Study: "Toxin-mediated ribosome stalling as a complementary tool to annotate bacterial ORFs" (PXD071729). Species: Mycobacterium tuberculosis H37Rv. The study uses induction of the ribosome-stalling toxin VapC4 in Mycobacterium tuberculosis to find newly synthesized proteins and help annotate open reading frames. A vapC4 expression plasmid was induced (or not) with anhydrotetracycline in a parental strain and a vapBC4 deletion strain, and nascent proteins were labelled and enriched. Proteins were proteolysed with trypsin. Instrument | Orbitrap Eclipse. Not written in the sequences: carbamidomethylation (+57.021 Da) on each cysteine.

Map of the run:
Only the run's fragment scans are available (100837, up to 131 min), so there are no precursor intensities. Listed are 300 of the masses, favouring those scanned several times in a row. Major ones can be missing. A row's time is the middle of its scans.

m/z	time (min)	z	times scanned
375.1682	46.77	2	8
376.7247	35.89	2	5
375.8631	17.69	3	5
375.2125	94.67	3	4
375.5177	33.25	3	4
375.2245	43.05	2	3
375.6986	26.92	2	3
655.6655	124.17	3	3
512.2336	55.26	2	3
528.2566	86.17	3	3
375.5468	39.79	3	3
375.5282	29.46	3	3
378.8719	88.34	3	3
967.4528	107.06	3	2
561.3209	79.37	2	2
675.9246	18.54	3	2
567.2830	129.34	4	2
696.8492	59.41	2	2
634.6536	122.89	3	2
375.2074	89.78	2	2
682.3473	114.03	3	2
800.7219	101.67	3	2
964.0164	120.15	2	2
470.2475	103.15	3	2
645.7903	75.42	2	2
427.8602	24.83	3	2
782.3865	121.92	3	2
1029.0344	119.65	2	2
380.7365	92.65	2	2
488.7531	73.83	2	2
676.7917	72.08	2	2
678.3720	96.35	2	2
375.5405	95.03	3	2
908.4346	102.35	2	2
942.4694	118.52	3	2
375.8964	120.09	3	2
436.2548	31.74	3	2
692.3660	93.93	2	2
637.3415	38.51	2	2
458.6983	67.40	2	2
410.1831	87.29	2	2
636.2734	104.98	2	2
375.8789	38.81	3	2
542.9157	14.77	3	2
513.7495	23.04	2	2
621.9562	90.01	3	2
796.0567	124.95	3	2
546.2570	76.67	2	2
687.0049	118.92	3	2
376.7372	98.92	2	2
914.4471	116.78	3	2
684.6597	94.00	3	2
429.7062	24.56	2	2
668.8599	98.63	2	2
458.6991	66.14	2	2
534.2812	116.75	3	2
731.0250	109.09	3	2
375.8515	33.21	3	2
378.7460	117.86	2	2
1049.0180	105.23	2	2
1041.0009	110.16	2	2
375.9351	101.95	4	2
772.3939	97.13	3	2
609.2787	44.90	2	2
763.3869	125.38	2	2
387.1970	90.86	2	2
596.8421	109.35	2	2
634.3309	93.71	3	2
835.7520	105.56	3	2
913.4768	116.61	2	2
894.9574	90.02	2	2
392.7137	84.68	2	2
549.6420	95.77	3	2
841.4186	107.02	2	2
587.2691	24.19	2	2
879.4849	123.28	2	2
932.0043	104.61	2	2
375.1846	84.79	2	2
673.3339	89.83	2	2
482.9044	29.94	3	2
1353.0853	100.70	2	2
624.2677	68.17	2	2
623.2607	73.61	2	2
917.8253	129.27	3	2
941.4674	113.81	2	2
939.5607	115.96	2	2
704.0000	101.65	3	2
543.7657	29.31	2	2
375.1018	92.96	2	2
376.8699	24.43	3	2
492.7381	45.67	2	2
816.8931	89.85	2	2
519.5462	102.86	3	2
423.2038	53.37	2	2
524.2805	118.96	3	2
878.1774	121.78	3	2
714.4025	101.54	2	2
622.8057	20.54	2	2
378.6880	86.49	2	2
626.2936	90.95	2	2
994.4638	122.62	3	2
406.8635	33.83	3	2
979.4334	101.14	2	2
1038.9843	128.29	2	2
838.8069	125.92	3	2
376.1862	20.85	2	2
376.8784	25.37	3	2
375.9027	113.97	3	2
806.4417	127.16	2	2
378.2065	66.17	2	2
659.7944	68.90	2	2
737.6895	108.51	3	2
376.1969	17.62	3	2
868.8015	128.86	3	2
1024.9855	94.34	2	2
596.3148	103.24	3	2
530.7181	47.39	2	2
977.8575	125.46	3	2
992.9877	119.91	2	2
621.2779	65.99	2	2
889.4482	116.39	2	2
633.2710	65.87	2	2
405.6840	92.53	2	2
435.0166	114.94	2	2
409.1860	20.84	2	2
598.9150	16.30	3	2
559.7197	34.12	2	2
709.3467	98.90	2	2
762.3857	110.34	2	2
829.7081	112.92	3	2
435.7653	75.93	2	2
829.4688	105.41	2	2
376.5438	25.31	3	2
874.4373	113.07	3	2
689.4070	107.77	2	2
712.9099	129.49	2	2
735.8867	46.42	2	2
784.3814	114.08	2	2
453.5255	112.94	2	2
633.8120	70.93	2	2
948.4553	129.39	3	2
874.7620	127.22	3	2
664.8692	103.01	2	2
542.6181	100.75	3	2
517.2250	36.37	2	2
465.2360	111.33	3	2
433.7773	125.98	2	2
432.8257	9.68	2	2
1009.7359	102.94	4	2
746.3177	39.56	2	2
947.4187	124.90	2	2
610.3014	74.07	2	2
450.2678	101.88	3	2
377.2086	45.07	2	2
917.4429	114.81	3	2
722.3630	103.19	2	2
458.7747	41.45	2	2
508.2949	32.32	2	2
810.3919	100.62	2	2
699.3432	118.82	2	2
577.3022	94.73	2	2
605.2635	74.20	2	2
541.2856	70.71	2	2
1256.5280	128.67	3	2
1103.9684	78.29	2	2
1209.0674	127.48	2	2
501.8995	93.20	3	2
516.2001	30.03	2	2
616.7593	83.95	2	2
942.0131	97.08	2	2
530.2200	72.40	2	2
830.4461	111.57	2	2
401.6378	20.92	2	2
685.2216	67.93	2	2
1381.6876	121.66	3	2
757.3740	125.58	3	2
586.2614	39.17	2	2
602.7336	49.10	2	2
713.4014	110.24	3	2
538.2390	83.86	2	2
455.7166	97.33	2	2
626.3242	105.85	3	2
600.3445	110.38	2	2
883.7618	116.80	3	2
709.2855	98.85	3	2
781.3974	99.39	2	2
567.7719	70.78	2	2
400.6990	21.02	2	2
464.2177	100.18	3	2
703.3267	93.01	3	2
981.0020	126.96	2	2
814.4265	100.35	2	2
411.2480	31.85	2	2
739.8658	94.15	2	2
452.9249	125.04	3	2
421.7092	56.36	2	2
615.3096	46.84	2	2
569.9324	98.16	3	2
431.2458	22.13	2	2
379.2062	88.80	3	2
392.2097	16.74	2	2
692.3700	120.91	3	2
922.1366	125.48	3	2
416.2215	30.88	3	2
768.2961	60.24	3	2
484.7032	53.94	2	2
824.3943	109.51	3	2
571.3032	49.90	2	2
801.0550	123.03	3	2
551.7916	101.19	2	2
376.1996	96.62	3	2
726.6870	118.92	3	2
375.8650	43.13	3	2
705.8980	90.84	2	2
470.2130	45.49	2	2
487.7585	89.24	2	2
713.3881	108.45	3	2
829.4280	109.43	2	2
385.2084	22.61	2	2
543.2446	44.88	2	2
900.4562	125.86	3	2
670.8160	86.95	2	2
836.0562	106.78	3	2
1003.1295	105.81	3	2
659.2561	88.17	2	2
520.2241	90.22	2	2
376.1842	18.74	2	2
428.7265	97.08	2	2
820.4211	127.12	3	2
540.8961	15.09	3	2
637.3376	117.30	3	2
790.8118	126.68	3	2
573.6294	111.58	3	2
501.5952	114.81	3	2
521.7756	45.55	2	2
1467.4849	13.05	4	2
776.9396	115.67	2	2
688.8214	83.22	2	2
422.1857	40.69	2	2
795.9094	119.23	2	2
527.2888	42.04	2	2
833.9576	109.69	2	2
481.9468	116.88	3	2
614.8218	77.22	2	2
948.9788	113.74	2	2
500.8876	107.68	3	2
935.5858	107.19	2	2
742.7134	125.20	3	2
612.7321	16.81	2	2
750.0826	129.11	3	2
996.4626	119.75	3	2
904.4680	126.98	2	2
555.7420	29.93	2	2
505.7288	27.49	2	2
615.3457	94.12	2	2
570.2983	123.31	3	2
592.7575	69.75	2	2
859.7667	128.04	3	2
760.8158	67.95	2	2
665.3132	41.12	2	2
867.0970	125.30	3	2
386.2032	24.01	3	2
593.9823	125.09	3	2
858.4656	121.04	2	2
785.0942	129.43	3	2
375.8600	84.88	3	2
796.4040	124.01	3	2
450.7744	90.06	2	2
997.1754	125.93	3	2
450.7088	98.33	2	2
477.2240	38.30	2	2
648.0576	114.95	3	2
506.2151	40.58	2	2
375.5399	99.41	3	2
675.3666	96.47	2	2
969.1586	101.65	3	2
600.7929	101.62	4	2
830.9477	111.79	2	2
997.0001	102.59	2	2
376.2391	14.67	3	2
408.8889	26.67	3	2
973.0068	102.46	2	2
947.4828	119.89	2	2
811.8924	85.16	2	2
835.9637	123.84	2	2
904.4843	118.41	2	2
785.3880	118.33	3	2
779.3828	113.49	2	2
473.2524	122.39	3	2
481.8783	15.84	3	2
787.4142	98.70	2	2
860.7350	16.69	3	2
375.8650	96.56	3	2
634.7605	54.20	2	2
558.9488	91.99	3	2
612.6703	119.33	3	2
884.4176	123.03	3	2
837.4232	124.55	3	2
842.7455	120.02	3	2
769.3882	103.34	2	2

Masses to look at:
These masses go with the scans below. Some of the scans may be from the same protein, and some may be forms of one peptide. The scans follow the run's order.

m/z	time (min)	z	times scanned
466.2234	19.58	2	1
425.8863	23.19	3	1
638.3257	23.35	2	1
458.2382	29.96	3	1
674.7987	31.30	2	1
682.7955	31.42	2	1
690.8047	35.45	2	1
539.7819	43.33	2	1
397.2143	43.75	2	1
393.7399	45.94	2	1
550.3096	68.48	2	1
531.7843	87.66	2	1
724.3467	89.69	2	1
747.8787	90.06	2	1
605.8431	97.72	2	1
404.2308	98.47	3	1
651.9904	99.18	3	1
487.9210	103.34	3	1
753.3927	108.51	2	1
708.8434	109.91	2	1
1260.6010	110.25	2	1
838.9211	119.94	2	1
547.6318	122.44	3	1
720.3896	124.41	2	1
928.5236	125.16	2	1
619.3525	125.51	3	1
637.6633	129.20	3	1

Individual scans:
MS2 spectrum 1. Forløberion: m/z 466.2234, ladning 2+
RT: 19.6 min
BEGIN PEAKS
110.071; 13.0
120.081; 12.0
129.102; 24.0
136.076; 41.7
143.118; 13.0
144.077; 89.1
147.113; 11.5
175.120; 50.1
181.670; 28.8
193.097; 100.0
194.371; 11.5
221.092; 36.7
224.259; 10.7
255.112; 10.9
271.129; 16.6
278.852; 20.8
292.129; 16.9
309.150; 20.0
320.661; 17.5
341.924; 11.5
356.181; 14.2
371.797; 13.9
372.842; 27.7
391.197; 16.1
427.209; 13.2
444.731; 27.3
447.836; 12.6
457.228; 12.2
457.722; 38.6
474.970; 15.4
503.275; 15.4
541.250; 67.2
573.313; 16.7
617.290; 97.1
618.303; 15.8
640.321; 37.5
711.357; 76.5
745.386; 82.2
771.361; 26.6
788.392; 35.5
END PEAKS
Peak annotations: y1 at 175.12 | y3 at 427.21 | y4 at 541.25 | y4++ at 271.13 | y5 at 640.32 | y5++ at 320.66 | y6 at 711.36 | y6++ at 356.18 | b2 at 221.09 | b3 at 292.13 | b4 at 391.20 | a2 at 193.10 | immonium H at 110.07 | immonium Y at 136.08
Interpretation: GYAVNHDR
Probability correct: 0.99
Alternatives: n/a

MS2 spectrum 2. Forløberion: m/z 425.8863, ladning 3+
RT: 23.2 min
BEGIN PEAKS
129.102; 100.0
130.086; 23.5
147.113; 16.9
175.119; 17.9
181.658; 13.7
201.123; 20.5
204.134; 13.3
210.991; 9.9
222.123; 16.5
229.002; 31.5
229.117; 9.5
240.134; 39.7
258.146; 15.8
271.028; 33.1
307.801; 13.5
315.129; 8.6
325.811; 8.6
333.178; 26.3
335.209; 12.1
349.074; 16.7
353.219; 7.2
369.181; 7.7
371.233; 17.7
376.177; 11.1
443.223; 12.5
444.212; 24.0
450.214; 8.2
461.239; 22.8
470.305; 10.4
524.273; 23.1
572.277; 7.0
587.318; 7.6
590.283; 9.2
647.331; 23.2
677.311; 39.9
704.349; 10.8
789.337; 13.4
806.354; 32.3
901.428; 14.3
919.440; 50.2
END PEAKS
Peak annotations: y1 at 147.11 | y3 at 333.18 | y4 at 461.24 | y5 at 590.28 | y6 at 677.31 | y7 at 806.35 | y8 at 919.44 | y9++ at 524.27 | b2 at 229.12 | b4 at 470.31 | y1-H2O at 129.10 | y1-NH3 at 130.09 | y2-H2O at 258.15 | y4-H2O at 443.22 | y4-NH3 at 444.21 | y5-H2O at 572.28 | y7-NH3 at 789.34 | y8-H2O at 901.43 | a2 at 201.12 | int EQG at 315.13 | int EKL-H2O at 353.22 | int EKL at 371.23
Interpretation: VEKLESEQGEK
Probability correct: 0.99
Alternatives: n/a

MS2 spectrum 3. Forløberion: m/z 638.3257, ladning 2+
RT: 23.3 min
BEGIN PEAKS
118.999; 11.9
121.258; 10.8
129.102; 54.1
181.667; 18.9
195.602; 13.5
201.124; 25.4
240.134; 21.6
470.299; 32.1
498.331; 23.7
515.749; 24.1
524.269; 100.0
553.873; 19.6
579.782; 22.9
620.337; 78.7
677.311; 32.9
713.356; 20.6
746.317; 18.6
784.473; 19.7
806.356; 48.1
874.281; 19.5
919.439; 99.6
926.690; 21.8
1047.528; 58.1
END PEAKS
Same neutral mass as scan 2, in a different charge state and at about the same time. The peaks in common include scan 2's b4, y6, y7, y8 and y9++.
Peak annotations: y6 at 677.31 | y7 at 806.36 | y8 at 919.44 | y9 at 1047.53 | y9++ at 524.27 | b4 at 470.30 | y1-H2O at 129.10 | y10-H2O++ at 579.78 | a2 at 201.12
Interpretation: VEKLESEQGEK
Probability correct: 0.90
Alternatives: n/a

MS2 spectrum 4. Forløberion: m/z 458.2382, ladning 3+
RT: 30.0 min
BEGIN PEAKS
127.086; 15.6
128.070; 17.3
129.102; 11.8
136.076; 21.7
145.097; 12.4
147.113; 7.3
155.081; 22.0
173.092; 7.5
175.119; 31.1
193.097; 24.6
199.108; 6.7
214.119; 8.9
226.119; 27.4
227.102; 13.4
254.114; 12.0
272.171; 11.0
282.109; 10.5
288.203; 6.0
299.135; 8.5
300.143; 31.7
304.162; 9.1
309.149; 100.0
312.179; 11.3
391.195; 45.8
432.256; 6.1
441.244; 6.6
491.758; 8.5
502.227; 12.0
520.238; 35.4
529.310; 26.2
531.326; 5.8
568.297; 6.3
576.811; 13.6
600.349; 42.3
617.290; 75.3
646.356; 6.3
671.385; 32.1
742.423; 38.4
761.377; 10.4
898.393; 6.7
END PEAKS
Against scan 1, the neutral mass is about 441.26 Da heavier. The peaks in common include that scan's b4. Shifted by that mass, divided by the ion's charge: scan 1's y4++ to 491.76 (y8++ here), y6++ to 576.81 (y10++ here).
Peak annotations: y1 at 147.11 | y8++ at 491.76 | y10++ at 576.81 | b4 at 391.20 | y1-H2O at 129.10 | y10-NH3++ at 568.30 | a2 at 193.10 | immonium Y at 136.08
Interpretation: GYAVNHDRELAK
Probability correct: 0.90
Alternatives: n/a

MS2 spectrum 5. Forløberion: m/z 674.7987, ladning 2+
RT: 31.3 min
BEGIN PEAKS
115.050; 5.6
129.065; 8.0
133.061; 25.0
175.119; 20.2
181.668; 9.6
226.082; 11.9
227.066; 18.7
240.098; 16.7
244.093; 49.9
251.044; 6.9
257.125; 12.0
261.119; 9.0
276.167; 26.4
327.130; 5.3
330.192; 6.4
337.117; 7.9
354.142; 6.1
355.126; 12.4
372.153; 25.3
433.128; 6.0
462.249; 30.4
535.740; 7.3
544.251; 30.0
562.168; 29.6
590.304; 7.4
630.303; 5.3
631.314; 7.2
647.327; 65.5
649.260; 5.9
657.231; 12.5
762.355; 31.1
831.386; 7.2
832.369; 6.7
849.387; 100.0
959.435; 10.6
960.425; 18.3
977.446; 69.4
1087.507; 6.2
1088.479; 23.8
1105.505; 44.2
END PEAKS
Peak annotations: y1 at 175.12 | y2 at 276.17 | y3 at 462.25 | y4 at 590.30 | y5 at 647.33 | y6 at 762.36 | y7 at 849.39 | y8 at 977.45 | y9 at 1105.51 | b2 at 244.09 | b3 at 372.15 | y5-NH3 at 630.30 | y8-H2O at 959.44 | y8-NH3 at 960.43 | y9-NH3 at 1088.48 | y9-H2O++ at 544.25 | b2-H2O at 226.08 | b2-NH3 at 227.07 | b3-H2O at 354.14 | b3-NH3 at 355.13 | int QQ at 257.13
Interpretation: DQQQSDGQWTR
Probability correct: 0.99
Alternatives: n/a

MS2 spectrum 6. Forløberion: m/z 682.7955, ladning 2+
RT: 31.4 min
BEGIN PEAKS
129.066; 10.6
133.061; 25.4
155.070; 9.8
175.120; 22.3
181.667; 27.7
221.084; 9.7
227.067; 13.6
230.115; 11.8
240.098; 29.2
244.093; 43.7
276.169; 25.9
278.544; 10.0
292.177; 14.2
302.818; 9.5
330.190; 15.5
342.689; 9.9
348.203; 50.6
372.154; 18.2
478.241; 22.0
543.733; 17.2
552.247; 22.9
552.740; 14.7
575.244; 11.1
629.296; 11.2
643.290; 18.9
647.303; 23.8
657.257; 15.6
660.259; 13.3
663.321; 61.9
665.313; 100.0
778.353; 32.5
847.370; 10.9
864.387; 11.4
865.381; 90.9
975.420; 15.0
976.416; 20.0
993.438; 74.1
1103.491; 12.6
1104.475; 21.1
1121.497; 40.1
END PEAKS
Compared with scan 5, this peptide measures about 15.99 Da heavier. Shared peaks include that scan's b2, b3, y1 and y2. Shifted by that mass: that scan's y3 to 478.24, y5 to 663.32, y6 to 778.35, y7 to 865.38, y8 to 993.44.
Peak annotations: y1 at 175.12 | y2 at 276.17 | y3 at 478.24 | y5 at 663.32 | y6 at 778.35 | y7 at 865.38 | y8 at 993.44 | y9 at 1121.50 | b2 at 244.09 | b3 at 372.15 | y7-H2O at 847.37 | y8-H2O at 975.42 | y8-NH3 at 976.42 | y9-H2O at 1103.49 | y9-NH3 at 1104.48 | y9-H2O++ at 552.25 | y9-NH3++ at 552.74 | b2-NH3 at 227.07
Interpretation: DQQQSDGQW[Oxidation]TR
Probability correct: 0.90
Alternatives: n/a

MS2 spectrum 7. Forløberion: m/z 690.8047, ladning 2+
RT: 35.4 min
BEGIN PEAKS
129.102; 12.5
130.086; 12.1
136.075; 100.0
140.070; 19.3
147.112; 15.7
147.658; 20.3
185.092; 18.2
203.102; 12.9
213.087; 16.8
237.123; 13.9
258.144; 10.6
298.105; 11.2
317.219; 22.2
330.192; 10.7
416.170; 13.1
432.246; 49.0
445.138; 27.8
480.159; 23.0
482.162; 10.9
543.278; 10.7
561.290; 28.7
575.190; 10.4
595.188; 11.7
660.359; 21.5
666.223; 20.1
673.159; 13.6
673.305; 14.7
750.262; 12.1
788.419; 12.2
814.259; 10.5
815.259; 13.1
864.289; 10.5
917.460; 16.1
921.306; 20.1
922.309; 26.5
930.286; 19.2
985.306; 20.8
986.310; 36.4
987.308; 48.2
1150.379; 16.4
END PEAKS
Peak annotations: b4 at 482.16 | immonium Y at 136.08
Interpretation: YCTGYERFER
Probability correct: 0.25
Alternatives: something else, 0.75

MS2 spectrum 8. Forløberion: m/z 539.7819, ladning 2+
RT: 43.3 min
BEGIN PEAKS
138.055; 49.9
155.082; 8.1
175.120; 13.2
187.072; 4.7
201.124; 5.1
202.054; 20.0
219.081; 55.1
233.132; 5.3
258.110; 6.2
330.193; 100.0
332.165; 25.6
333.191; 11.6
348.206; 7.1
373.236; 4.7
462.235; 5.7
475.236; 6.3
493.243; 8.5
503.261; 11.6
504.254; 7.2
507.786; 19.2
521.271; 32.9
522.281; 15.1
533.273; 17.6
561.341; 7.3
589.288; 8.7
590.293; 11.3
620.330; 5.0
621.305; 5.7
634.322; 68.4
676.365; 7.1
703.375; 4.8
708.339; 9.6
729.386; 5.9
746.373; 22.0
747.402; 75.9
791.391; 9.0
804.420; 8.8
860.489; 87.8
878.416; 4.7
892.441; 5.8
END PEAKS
Peak annotations: y1 at 175.12 | y3 at 333.19 | y4 at 462.24 | y5 at 533.27 | y6 at 634.32 | y7 at 747.40 | y8 at 860.49 | b2 at 219.08 | b3 at 332.17 | b7 at 746.37 | y7-H2O at 729.39 | b2-CH4SO at 155.08 | p-CH4SO++ at 507.79 | int AEG at 258.11
Interpretation: AM[Oxidation]ILTAEGTR
Probability correct: 0.99
Alternatives: n/a
Looks chimeric with: ADTDDTATLR (2+, m/z 539.75): b2 at 187.07 | y5 at 561.34 | y6 at 676.37 | y7 at 791.39 | y8 at 892.44

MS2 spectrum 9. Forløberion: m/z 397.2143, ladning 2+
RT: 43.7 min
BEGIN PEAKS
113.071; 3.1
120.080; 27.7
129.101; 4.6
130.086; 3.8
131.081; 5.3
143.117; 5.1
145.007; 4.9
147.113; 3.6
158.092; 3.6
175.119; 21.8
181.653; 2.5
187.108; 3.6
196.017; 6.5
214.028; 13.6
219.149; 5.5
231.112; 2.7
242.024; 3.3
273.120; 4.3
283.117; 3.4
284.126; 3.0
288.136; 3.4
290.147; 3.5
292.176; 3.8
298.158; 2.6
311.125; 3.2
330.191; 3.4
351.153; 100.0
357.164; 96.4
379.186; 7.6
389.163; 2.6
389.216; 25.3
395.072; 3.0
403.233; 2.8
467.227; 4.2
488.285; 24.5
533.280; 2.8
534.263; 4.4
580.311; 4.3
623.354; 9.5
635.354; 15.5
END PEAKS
Peak annotations: y1 at 175.12 | y2 at 290.15 | y3 at 389.22 | y4 at 488.29 | y5 at 635.35 | y1-NH3 at 158.09 | y2-NH3 at 273.12 | b3-H2O at 288.14 | a2 at 131.08 | immonium F at 120.08
Interpretation: GTFVVDR
Probability correct: 0.99
Alternatives: n/a

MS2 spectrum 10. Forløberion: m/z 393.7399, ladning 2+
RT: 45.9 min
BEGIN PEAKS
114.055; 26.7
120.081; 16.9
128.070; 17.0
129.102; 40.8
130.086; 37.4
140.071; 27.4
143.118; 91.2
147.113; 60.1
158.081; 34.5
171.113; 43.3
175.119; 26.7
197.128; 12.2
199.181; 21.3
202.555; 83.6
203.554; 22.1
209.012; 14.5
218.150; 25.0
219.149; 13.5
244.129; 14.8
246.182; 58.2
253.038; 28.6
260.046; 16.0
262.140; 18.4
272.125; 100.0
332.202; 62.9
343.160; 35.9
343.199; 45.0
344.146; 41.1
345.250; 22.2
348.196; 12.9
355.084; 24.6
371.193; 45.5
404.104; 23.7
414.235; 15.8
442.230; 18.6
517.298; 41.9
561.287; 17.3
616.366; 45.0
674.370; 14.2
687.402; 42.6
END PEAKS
Peak annotations: y1 at 147.11 | y2 at 246.18 | y3 at 345.25 | y5 at 517.30 | y6 at 616.37 | y7 at 687.40 | b2 at 171.11 | b5 at 442.23 | y1-H2O at 129.10 | y1-NH3 at 130.09 | a2 at 143.12 | a5 at 414.24 | int VGD at 272.13 | int AVGD at 343.16 | int VGDV at 371.19
Interpretation: VAVGDVVK
Probability correct: 0.99
Alternatives: n/a

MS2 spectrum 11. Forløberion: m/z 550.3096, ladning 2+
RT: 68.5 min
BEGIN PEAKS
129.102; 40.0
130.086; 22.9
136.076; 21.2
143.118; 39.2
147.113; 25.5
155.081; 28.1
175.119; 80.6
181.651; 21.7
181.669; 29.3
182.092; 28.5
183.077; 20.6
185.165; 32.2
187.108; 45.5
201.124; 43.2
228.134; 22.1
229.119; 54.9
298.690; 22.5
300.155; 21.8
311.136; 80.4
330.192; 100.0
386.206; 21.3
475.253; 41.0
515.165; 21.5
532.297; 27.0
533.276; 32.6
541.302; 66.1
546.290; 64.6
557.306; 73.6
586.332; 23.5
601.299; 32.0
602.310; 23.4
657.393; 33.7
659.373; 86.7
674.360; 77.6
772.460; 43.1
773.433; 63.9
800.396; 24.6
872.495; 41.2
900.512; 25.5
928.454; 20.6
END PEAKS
Peak annotations: y1 at 147.11 | y5 at 475.25 | y6 at 546.29 | y7 at 659.37 | y7++ at 330.19 | y8 at 772.46 | y9 at 900.51 | y1-H2O at 129.10 | y1-NH3 at 130.09 | y2-NH3 at 201.12 | y4-H2O at 386.21 | b2-H2O at 182.09 | b2-NH3 at 183.08 | b3-NH3 at 311.14 | p-H2O++ at 541.30
Interpretation: QAQILAAEGAK
Probability correct: 0.99
Alternatives: n/a

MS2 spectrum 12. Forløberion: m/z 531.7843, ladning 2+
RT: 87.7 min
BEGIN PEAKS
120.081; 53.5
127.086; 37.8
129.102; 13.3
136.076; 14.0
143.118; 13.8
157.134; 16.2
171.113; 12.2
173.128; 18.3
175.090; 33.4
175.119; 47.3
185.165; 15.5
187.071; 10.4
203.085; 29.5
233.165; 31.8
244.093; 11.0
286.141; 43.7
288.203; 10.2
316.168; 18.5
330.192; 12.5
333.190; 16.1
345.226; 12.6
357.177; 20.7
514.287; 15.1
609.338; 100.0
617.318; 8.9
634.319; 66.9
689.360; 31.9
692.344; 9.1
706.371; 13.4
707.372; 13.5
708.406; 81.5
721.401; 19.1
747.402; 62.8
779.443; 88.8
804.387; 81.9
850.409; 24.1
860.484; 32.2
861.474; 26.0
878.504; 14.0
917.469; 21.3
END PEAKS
Relative to scan 8, this peptide measures about 16.00 Da lighter. Shared peaks include that scan's y1, y3, y6, y7 and y8. Shifted by that mass: scan 8's b2 to 203.09, b3 to 316.17.
Peak annotations: y1 at 175.12 | y3 at 333.19 | y6 at 634.32 | y7 at 747.40 | y8 at 860.48 | b2 at 203.09 | b3 at 316.17 | a2 at 175.09
Interpretation: AMILTAEGTR
Probability correct: 0.99
Alternatives: n/a
Looks chimeric with: FLDTNEGLR (2+, m/z 532.77): y2 at 288.20 | y3 at 345.23 | y6 at 689.36 | y7 at 804.39 | y8 at 917.47

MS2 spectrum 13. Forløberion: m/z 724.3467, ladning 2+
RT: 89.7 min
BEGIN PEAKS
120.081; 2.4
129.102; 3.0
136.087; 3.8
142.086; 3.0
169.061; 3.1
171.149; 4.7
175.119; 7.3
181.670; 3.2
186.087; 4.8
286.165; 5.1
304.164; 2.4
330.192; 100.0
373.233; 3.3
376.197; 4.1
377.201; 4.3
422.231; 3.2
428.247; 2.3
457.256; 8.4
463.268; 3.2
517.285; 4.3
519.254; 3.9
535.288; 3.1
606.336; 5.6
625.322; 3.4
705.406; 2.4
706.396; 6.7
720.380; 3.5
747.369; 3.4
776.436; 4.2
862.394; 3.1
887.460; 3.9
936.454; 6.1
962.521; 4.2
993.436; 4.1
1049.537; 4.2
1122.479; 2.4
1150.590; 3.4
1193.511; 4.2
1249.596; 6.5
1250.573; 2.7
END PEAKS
Peak annotations: no ion series assigned
Interpretation: no confident match

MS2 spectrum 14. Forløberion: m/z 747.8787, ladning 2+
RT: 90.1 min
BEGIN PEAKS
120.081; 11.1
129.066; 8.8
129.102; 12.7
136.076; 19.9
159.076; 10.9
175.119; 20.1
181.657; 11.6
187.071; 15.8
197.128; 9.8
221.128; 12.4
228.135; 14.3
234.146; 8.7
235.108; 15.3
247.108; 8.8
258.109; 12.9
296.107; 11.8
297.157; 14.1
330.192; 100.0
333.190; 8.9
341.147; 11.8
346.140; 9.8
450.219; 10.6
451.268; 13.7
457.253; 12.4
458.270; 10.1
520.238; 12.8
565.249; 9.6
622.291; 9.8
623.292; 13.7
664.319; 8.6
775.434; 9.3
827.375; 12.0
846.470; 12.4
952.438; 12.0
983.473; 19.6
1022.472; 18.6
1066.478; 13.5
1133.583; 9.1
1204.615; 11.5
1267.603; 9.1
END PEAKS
Peak annotations: y2 at 234.15 | y4 at 450.22 | y5 at 565.25 | y6 at 664.32 | y7 at 827.38 | y9 at 983.47 | y13 at 1267.60 | b2 at 129.07 | b3 at 228.14 | y1-H2O at 129.10 | immonium Y at 136.08
Interpretation: AGVGGGIGVYVDTDSK
Probability correct: 0.99
Alternatives: n/a

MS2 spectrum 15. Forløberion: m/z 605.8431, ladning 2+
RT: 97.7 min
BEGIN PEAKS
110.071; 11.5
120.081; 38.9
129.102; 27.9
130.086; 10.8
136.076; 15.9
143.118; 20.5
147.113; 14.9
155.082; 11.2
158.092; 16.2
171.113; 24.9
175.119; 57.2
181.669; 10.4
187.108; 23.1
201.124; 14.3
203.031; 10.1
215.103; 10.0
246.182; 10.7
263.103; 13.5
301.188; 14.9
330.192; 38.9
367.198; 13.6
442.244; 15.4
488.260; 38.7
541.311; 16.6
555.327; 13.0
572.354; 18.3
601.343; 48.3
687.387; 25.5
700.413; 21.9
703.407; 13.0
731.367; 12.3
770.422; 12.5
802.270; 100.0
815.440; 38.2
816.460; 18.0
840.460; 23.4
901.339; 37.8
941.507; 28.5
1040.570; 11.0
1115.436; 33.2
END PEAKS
Peak annotations: y1 at 147.11 | y4 at 442.24 | y5 at 555.33 | y8 at 840.46 | y9 at 941.51 | y10 at 1040.57 | b2 at 171.11 | y1-H2O at 129.10 | y1-NH3 at 130.09 | a2 at 143.12 | immonium H at 110.07
Interpretation: VAVTGEVLGHTK
Probability correct: 0.99
Alternatives: n/a

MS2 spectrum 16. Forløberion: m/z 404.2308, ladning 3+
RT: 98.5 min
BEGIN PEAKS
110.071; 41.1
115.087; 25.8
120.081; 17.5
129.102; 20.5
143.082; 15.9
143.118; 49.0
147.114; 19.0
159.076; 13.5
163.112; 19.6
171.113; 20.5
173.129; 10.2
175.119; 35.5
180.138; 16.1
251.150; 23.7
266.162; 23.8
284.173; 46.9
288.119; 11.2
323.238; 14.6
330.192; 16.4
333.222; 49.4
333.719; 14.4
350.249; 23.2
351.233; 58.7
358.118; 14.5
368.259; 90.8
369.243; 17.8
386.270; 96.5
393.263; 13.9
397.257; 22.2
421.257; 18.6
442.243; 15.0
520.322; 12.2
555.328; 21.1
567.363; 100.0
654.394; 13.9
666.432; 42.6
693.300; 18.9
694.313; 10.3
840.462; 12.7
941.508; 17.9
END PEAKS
The same neutral mass as scan 15, at another charge. Shared peaks include scan 15's b2, y1, y4, y5, y8 and y9.
Peak annotations: y1 at 147.11 | y4 at 442.24 | y5 at 555.33 | y6 at 654.39 | y8 at 840.46 | y9 at 941.51 | b2 at 171.11 | y1-H2O at 129.10 | a2 at 143.12 | immonium H at 110.07
Interpretation: VAVTGEVLGHTK
Probability correct: 0.95
Alternatives: VAVTGEVLGTHK, 0.05
These differ by one swap of neighbours.

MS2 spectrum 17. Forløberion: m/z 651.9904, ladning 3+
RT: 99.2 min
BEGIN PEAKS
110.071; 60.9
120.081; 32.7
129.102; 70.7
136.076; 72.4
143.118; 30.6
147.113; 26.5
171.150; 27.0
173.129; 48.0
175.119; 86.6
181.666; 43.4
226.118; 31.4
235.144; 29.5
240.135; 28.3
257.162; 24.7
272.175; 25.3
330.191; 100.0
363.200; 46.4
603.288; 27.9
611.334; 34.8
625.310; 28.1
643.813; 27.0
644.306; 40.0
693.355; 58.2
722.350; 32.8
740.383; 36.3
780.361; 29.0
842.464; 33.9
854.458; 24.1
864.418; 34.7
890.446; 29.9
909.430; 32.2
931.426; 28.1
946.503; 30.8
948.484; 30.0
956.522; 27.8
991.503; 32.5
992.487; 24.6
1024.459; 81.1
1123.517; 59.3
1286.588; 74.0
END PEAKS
Compared with scan 14, this peptide measures about 459.21 Da heavier. Moved by the same mass: that scan's y2 to 693.36 (y6 here), y4 to 909.43 (y8 here), y5 to 1024.46 (y9 here), y6 to 1123.52 (y10 here), y7 to 1286.59 (y11 here).
Peak annotations: y1 at 175.12 | y3 at 363.20 | y6 at 693.36 | y8 at 909.43 | y9 at 1024.46 | y10 at 1123.52 | y11 at 1286.59 | immonium Y at 136.08
Interpretation: AGVGGGIGVYVDTDSKDSTR
Probability correct: 0.90
Alternatives: n/a

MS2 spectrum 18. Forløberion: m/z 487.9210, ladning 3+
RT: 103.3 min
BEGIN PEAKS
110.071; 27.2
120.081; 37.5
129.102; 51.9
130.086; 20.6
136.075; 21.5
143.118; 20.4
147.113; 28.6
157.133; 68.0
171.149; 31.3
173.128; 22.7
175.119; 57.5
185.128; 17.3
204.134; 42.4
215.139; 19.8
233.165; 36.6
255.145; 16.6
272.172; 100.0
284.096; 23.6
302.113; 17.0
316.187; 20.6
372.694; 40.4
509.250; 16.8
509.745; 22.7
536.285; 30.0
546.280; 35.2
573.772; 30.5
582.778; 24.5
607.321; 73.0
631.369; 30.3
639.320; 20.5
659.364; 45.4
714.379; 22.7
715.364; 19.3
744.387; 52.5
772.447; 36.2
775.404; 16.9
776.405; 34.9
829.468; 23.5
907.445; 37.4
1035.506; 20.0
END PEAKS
Peak annotations: y1 at 175.12 | y2 at 272.17 | y4 at 536.29 | y5 at 607.32 | y6 at 744.39 | y6++ at 372.69 | y7 at 907.45 | y8 at 1035.51 | y9++ at 582.78 | y10++ at 639.32 | b2 at 185.13 | y2-NH3 at 255.15 | y8-H2O++ at 509.25 | y8-NH3++ at 509.75 | y9-H2O++ at 573.77 | a2 at 157.13 | immonium H at 110.07 | immonium Y at 136.08
Interpretation: ALIEQYHAYTPR
Probability correct: 0.99
Alternatives: n/a
Looks chimeric with: FRQNLLGK (2+, m/z 488.29): y1 at 147.11 | y2 at 204.13 | b4 at 546.28 | b5 at 659.36 | b6 at 772.45 | b7 at 829.47

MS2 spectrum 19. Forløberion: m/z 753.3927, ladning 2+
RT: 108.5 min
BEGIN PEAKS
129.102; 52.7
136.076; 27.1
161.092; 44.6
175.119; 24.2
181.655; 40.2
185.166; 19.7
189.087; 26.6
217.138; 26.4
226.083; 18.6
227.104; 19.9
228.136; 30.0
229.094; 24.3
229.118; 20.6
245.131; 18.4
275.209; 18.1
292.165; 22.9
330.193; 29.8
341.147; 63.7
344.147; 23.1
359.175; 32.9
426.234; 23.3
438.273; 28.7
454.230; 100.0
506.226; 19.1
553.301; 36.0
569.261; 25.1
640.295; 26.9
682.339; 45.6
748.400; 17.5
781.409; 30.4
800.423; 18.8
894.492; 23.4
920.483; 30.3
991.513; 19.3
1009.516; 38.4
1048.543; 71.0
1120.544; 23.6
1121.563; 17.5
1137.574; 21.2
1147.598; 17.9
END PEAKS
Peak annotations: y1 at 175.12 | y6 at 748.40 | y8 at 920.48 | y9 at 991.51 | y10 at 1048.54 | b2 at 245.13 | b3 at 359.18 | a2 at 217.14 | int VGA at 228.14
Interpretation: MLNVGATAPDFTLR
Probability correct: 0.99
Alternatives: n/a
Looks chimeric with: TSQNSELNNMQDLVEDYKK (3+, m/z 752.69): b2 at 189.09 | y2 at 275.21 | y3 at 438.27 | y4 at 553.30 | y5 at 682.34 | y6 at 781.41 | y7 at 894.49 | y8 at 1009.52 | y9 at 1137.57

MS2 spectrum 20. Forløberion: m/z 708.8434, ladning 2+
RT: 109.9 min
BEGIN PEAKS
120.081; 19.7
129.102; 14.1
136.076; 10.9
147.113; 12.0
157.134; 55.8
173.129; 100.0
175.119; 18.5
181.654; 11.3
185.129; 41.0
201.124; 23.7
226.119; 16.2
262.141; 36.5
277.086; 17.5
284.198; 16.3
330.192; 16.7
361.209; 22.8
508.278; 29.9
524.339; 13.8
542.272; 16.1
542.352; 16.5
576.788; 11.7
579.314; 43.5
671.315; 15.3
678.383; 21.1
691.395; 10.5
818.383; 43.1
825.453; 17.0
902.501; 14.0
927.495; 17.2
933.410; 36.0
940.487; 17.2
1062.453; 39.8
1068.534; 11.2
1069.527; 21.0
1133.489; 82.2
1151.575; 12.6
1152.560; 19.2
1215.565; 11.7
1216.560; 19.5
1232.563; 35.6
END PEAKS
Peak annotations: y1 at 175.12 | y4 at 542.27 | y5 at 671.32 | y6 at 818.38 | y7 at 933.41 | y8 at 1062.45 | y9 at 1133.49 | y10 at 1232.56 | b2 at 185.13 | b3 at 284.20 | a2 at 157.13 | immonium F at 120.08 | immonium Y at 136.08
Interpretation: ALVAEDFEFYGR
Probability correct: 0.99
Alternatives: n/a
Looks chimeric with: TVM[Oxidation]ENFVAFVDK (2+, m/z 708.35): y1 at 147.11 | b2 at 201.12 | y2 at 262.14 | y3 at 361.21 | y4 at 508.28 | y5 at 579.31 | y6 at 678.38 | y7 at 825.45 | y9 at 1068.53 | y10 at 1215.57

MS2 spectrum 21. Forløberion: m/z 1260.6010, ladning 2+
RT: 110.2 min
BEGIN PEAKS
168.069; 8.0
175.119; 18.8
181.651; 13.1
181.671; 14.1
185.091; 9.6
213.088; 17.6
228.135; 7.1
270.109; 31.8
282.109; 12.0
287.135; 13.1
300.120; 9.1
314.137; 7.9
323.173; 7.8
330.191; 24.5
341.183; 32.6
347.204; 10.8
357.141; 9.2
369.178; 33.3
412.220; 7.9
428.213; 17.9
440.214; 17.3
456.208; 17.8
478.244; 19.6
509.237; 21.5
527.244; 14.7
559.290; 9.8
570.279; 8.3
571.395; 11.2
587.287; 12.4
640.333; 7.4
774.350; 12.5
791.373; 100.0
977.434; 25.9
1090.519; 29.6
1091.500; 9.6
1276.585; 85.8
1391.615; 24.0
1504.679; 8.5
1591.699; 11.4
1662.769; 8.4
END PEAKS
Peak annotations: y1 at 175.12 | y3 at 347.20 | y4 at 478.24 | y7 at 791.37 | y9 at 977.43 | y10 at 1090.52 | y12 at 1276.59 | y13 at 1391.62 | y16 at 1662.77 | b7 at 640.33 | y7-NH3 at 774.35 | int SP at 185.09 | int PD at 213.09 | int GVA at 228.14 | int PDG at 270.11 | int SPD-H2O at 282.11 | int SPD at 300.12 | int EPS at 314.14 | int SPDG at 357.14 | int PDGV at 369.18 | int PDGVA at 440.21 | int PDGVAF at 587.29
Interpretation: IASPDGVAFASIDGELGEPSEMTAR
Probability correct: 0.99
Alternatives: n/a

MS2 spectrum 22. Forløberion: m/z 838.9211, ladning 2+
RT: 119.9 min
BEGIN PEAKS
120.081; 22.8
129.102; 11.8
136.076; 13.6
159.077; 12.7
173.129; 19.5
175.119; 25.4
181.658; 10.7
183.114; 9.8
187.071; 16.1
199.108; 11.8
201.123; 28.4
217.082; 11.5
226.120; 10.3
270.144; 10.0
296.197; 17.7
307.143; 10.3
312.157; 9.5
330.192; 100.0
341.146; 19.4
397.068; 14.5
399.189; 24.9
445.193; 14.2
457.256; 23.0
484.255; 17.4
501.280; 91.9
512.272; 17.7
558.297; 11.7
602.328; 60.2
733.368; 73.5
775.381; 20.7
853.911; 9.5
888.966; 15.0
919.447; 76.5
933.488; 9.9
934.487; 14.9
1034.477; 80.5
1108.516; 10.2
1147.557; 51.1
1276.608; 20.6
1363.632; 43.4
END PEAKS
Peak annotations: y1 at 175.12 | y4 at 501.28 | y5 at 602.33 | y6 at 733.37 | y7 at 919.45 | y8 at 1034.48 | y9 at 1147.56 | y10 at 1276.61 | y11 at 1363.63 | b2 at 201.12 | y4-NH3 at 484.26 | b2-H2O at 183.11 | b3-H2O at 296.20 | b5-H2O at 512.27 | a2 at 173.13 | int TP at 199.11 | int SE at 217.08 | int PQ at 226.12 | int SELD at 445.19
Interpretation: ISISELDWMTPQTR
Probability correct: 0.99
Alternatives: n/a

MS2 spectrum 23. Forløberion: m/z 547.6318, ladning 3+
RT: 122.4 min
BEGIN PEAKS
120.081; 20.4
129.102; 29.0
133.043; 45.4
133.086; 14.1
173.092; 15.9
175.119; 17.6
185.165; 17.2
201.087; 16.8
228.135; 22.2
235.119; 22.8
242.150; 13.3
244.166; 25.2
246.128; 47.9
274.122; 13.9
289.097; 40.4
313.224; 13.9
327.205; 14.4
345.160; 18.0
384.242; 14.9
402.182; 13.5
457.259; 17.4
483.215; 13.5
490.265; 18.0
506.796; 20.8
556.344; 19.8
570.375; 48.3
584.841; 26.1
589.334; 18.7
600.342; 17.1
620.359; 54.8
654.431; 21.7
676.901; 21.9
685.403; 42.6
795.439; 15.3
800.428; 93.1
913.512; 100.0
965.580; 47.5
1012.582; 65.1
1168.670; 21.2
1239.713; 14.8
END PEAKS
Peak annotations: y2 at 244.17 | y5 at 570.38 | y6 at 685.40 | y7 at 800.43 | y8 at 913.51 | y8++ at 457.26 | y9 at 1012.58 | y9++ at 506.80 | y11 at 1168.67 | y11++ at 584.84 | y12 at 1239.71 | y12++ at 620.36 | y13++ at 676.90 | b3 at 289.10 | b4 at 402.18 | y1-H2O at 129.10 | int AGV at 228.14 | int LAG at 242.15 | int CL-CO at 246.13 | int CL at 274.12 | int AGVV at 327.21 | int ACL at 345.16 | immonium C(cam) at 133.04
Interpretation: GACLAGVVIDDGLRPK
Probability correct: 0.99
Alternatives: n/a

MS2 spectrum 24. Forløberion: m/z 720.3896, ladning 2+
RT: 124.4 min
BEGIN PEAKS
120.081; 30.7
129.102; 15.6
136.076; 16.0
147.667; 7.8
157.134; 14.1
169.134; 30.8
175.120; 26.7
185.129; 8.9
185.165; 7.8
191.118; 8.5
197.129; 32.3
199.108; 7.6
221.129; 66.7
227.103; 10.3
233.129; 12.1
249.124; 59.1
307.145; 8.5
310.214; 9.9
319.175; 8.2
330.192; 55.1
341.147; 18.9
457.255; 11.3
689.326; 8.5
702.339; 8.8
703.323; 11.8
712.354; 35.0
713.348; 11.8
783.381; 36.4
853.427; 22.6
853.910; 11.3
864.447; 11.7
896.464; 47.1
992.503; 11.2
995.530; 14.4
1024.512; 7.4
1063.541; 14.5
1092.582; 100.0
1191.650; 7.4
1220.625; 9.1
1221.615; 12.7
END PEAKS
Peak annotations: y1 at 175.12 | y6 at 712.35 | y7 at 783.38 | y8 at 896.46 | y9 at 995.53 | y10 at 1092.58 | y11 at 1191.65 | b2 at 249.12 | a2 at 221.13 | int IA-CO at 157.13 | int VP-CO at 169.13 | int IA at 185.13 | int VP at 197.13 | int PVI at 310.21 | immonium F at 120.08 | immonium Y at 136.08
Interpretation: TFVPVIAGVSYMR
Probability correct: 0.99
Alternatives: n/a

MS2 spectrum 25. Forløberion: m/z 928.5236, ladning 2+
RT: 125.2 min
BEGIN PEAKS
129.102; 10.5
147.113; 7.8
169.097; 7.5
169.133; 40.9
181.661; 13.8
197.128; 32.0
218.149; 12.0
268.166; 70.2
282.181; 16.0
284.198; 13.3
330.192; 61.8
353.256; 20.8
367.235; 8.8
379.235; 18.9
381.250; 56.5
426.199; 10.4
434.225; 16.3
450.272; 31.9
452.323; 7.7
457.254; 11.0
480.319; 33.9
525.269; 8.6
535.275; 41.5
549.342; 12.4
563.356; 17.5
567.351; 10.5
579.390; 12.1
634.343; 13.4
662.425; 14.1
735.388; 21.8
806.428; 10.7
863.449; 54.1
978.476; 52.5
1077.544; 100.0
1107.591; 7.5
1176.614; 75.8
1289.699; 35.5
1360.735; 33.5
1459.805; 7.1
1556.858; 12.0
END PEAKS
Peak annotations: y1 at 147.11 | y2 at 218.15 | y4 at 434.23 | y5 at 535.28 | y6 at 634.34 | y7 at 735.39 | y8 at 806.43 | y9 at 863.45 | y10 at 978.48 | y11 at 1077.54 | y12 at 1176.61 | y13 at 1289.70 | y14 at 1360.74 | y15 at 1459.81 | y16 at 1556.86 | b6 at 567.35 | y1-H2O at 129.10 | b2-H2O at 169.10 | b3-H2O at 282.18 | b4-H2O at 379.24 | b6-H2O at 549.34 | b7-H2O at 662.43 | int PV-CO at 169.13 | int PV at 197.13 | int PVA at 268.17 | int VAL at 284.20 | int LPVA at 381.25 | int PVALV at 480.32 | int PVALVV at 579.39
Interpretation: VSLPVALVVDGATVTTDAK
Probability correct: 0.99
Alternatives: n/a

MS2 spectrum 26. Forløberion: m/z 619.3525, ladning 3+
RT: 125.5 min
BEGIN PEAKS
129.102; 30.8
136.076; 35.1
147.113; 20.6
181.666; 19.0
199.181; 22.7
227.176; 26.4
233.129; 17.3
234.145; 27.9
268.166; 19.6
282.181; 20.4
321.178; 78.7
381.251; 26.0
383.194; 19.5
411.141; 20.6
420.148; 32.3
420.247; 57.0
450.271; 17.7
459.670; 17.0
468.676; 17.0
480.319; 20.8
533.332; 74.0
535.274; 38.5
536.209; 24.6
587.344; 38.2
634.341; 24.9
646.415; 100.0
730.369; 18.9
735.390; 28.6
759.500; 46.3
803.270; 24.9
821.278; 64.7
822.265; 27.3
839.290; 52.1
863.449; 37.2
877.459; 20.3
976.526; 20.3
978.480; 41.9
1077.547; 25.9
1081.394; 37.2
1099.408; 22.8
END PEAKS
Same neutral mass as scan 25, in a different charge state and at about the same time. Recurring here: scan 25's y1, y5, y6, y7, y9, y10 and y11.
Peak annotations: y1 at 147.11 | y5 at 535.27 | y6 at 634.34 | y7 at 735.39 | y9 at 863.45 | y10 at 978.48 | y11 at 1077.55 | y1-H2O at 129.10 | b3-H2O at 282.18
Interpretation: VSLPVALVVDGATVTTDAK
Probability correct: 0.90
Alternatives: n/a

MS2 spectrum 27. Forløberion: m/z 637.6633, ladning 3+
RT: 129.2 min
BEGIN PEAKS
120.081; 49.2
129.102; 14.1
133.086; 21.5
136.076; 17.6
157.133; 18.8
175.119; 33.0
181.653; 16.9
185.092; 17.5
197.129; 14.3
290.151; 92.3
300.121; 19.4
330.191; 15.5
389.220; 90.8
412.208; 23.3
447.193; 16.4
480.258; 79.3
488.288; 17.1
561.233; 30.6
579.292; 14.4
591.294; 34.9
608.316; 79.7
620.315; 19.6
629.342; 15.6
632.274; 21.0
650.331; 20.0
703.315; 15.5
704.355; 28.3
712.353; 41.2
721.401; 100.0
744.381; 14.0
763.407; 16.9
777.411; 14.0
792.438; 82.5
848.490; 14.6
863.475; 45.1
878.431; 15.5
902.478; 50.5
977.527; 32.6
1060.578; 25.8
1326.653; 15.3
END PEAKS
Peak annotations: y1 at 175.12 | y4 at 480.26 | y5 at 608.32 | y6 at 721.40 | y7 at 792.44 | y8 at 863.48 | y9 at 977.53 | y11++ at 620.32 | y12 at 1326.65 | y13++ at 712.35 | b2 at 290.15 | b3 at 389.22 | b4 at 488.29 | y5-NH3 at 591.29 | int PS at 185.09 | int VP at 197.13 | int PSD at 300.12 | int PSDFN at 561.23 | immonium F at 120.08
Interpretation: VW[Trp->Kynurenin]VVPSDFNAALQGFTR
Probability correct: 0.90
Alternatives: n/a

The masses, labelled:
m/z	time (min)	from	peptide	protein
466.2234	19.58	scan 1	GYAVNHDR	zmp1
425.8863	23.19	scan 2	VEKLESEQGEK	rplU
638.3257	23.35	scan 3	VEKLESEQGEK	rplU
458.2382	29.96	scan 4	GYAVNHDRELAK	zmp1
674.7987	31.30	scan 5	DQQQSDGQWTR	Rv2993c
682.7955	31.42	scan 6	DQQQSDGQW[Oxidation]TR	Rv2993c
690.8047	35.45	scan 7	YCTGYERFER (only a guess)	bisC, if the peptide is right
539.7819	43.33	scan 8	AM[Oxidation]ILTAEGTR	Rv1488
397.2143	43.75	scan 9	GTFVVDR	ahpE
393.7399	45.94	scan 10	VAVGDVVK	rplU
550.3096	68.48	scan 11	QAQILAAEGAK	Rv1488
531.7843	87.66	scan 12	AMILTAEGTR	Rv1488
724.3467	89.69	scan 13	not assigned	-
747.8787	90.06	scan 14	AGVGGGIGVYVDTDSK	zmp1
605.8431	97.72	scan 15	VAVTGEVLGHTK	rplU
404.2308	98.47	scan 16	VAVTGEVLGHTK	rplU
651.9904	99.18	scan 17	AGVGGGIGVYVDTDSKDSTR	zmp1
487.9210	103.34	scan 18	ALIEQYHAYTPR	zmp1
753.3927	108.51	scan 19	MLNVGATAPDFTLR	ahpE
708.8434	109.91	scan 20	ALVAEDFEFYGR	zmp1
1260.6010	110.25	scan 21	IASPDGVAFASIDGELGEPSEMTAR	Rv2993c
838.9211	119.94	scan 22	ISISELDWMTPQTR	zmp1
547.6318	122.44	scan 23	GACLAGVVIDDGLRPK	bisC
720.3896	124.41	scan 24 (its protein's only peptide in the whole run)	TFVPVIAGVSYMR	Rv0364 (rests on one peptide)
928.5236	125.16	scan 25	VSLPVALVVDGATVTTDAK	rplU
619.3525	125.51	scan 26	VSLPVALVVDGATVTTDAK	rplU
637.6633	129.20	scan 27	VW[Trp->Kynurenin]VVPSDFNAALQGFTR	Rv1488

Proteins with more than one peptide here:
- Scans 1, 4, 14, 17, 18, 20 and 22: 7 peptides of Probable zinc metalloprotease Zmp1 (zmp1, I6X8R2). These scans cover residues 127-146, 302-313, 370-383, 423-434 and 530-541 of its 663 residues.
- Scans 2, 3, 10, 15, 16, 25 and 26: 4 peptides of Large ribosomal subunit protein bL21 (rplU, P9WHC3). These scans cover residues 16-53 and 58-69 of its 103 residues.
- Scans 5, 6 and 21: 2 peptides of Protein Rv2993c (Rv2993c, I6Y276). These scans cover residues 6-30 and 150-160 of its 265 residues.
- Scans 8, 11, 12 and 27: 3 peptides of Uncharacterized protein Rv1488 (Rv1488, P9WPR9). These scans cover residues 190-199, 211-221 and 293-309 of its 381 residues.
- Scans 9 and 19: 2 peptides of Alkyl hydroperoxide reductase E (ahpE, P9WIE3). These scans cover residues 1-14 and 117-123 of its 153 residues.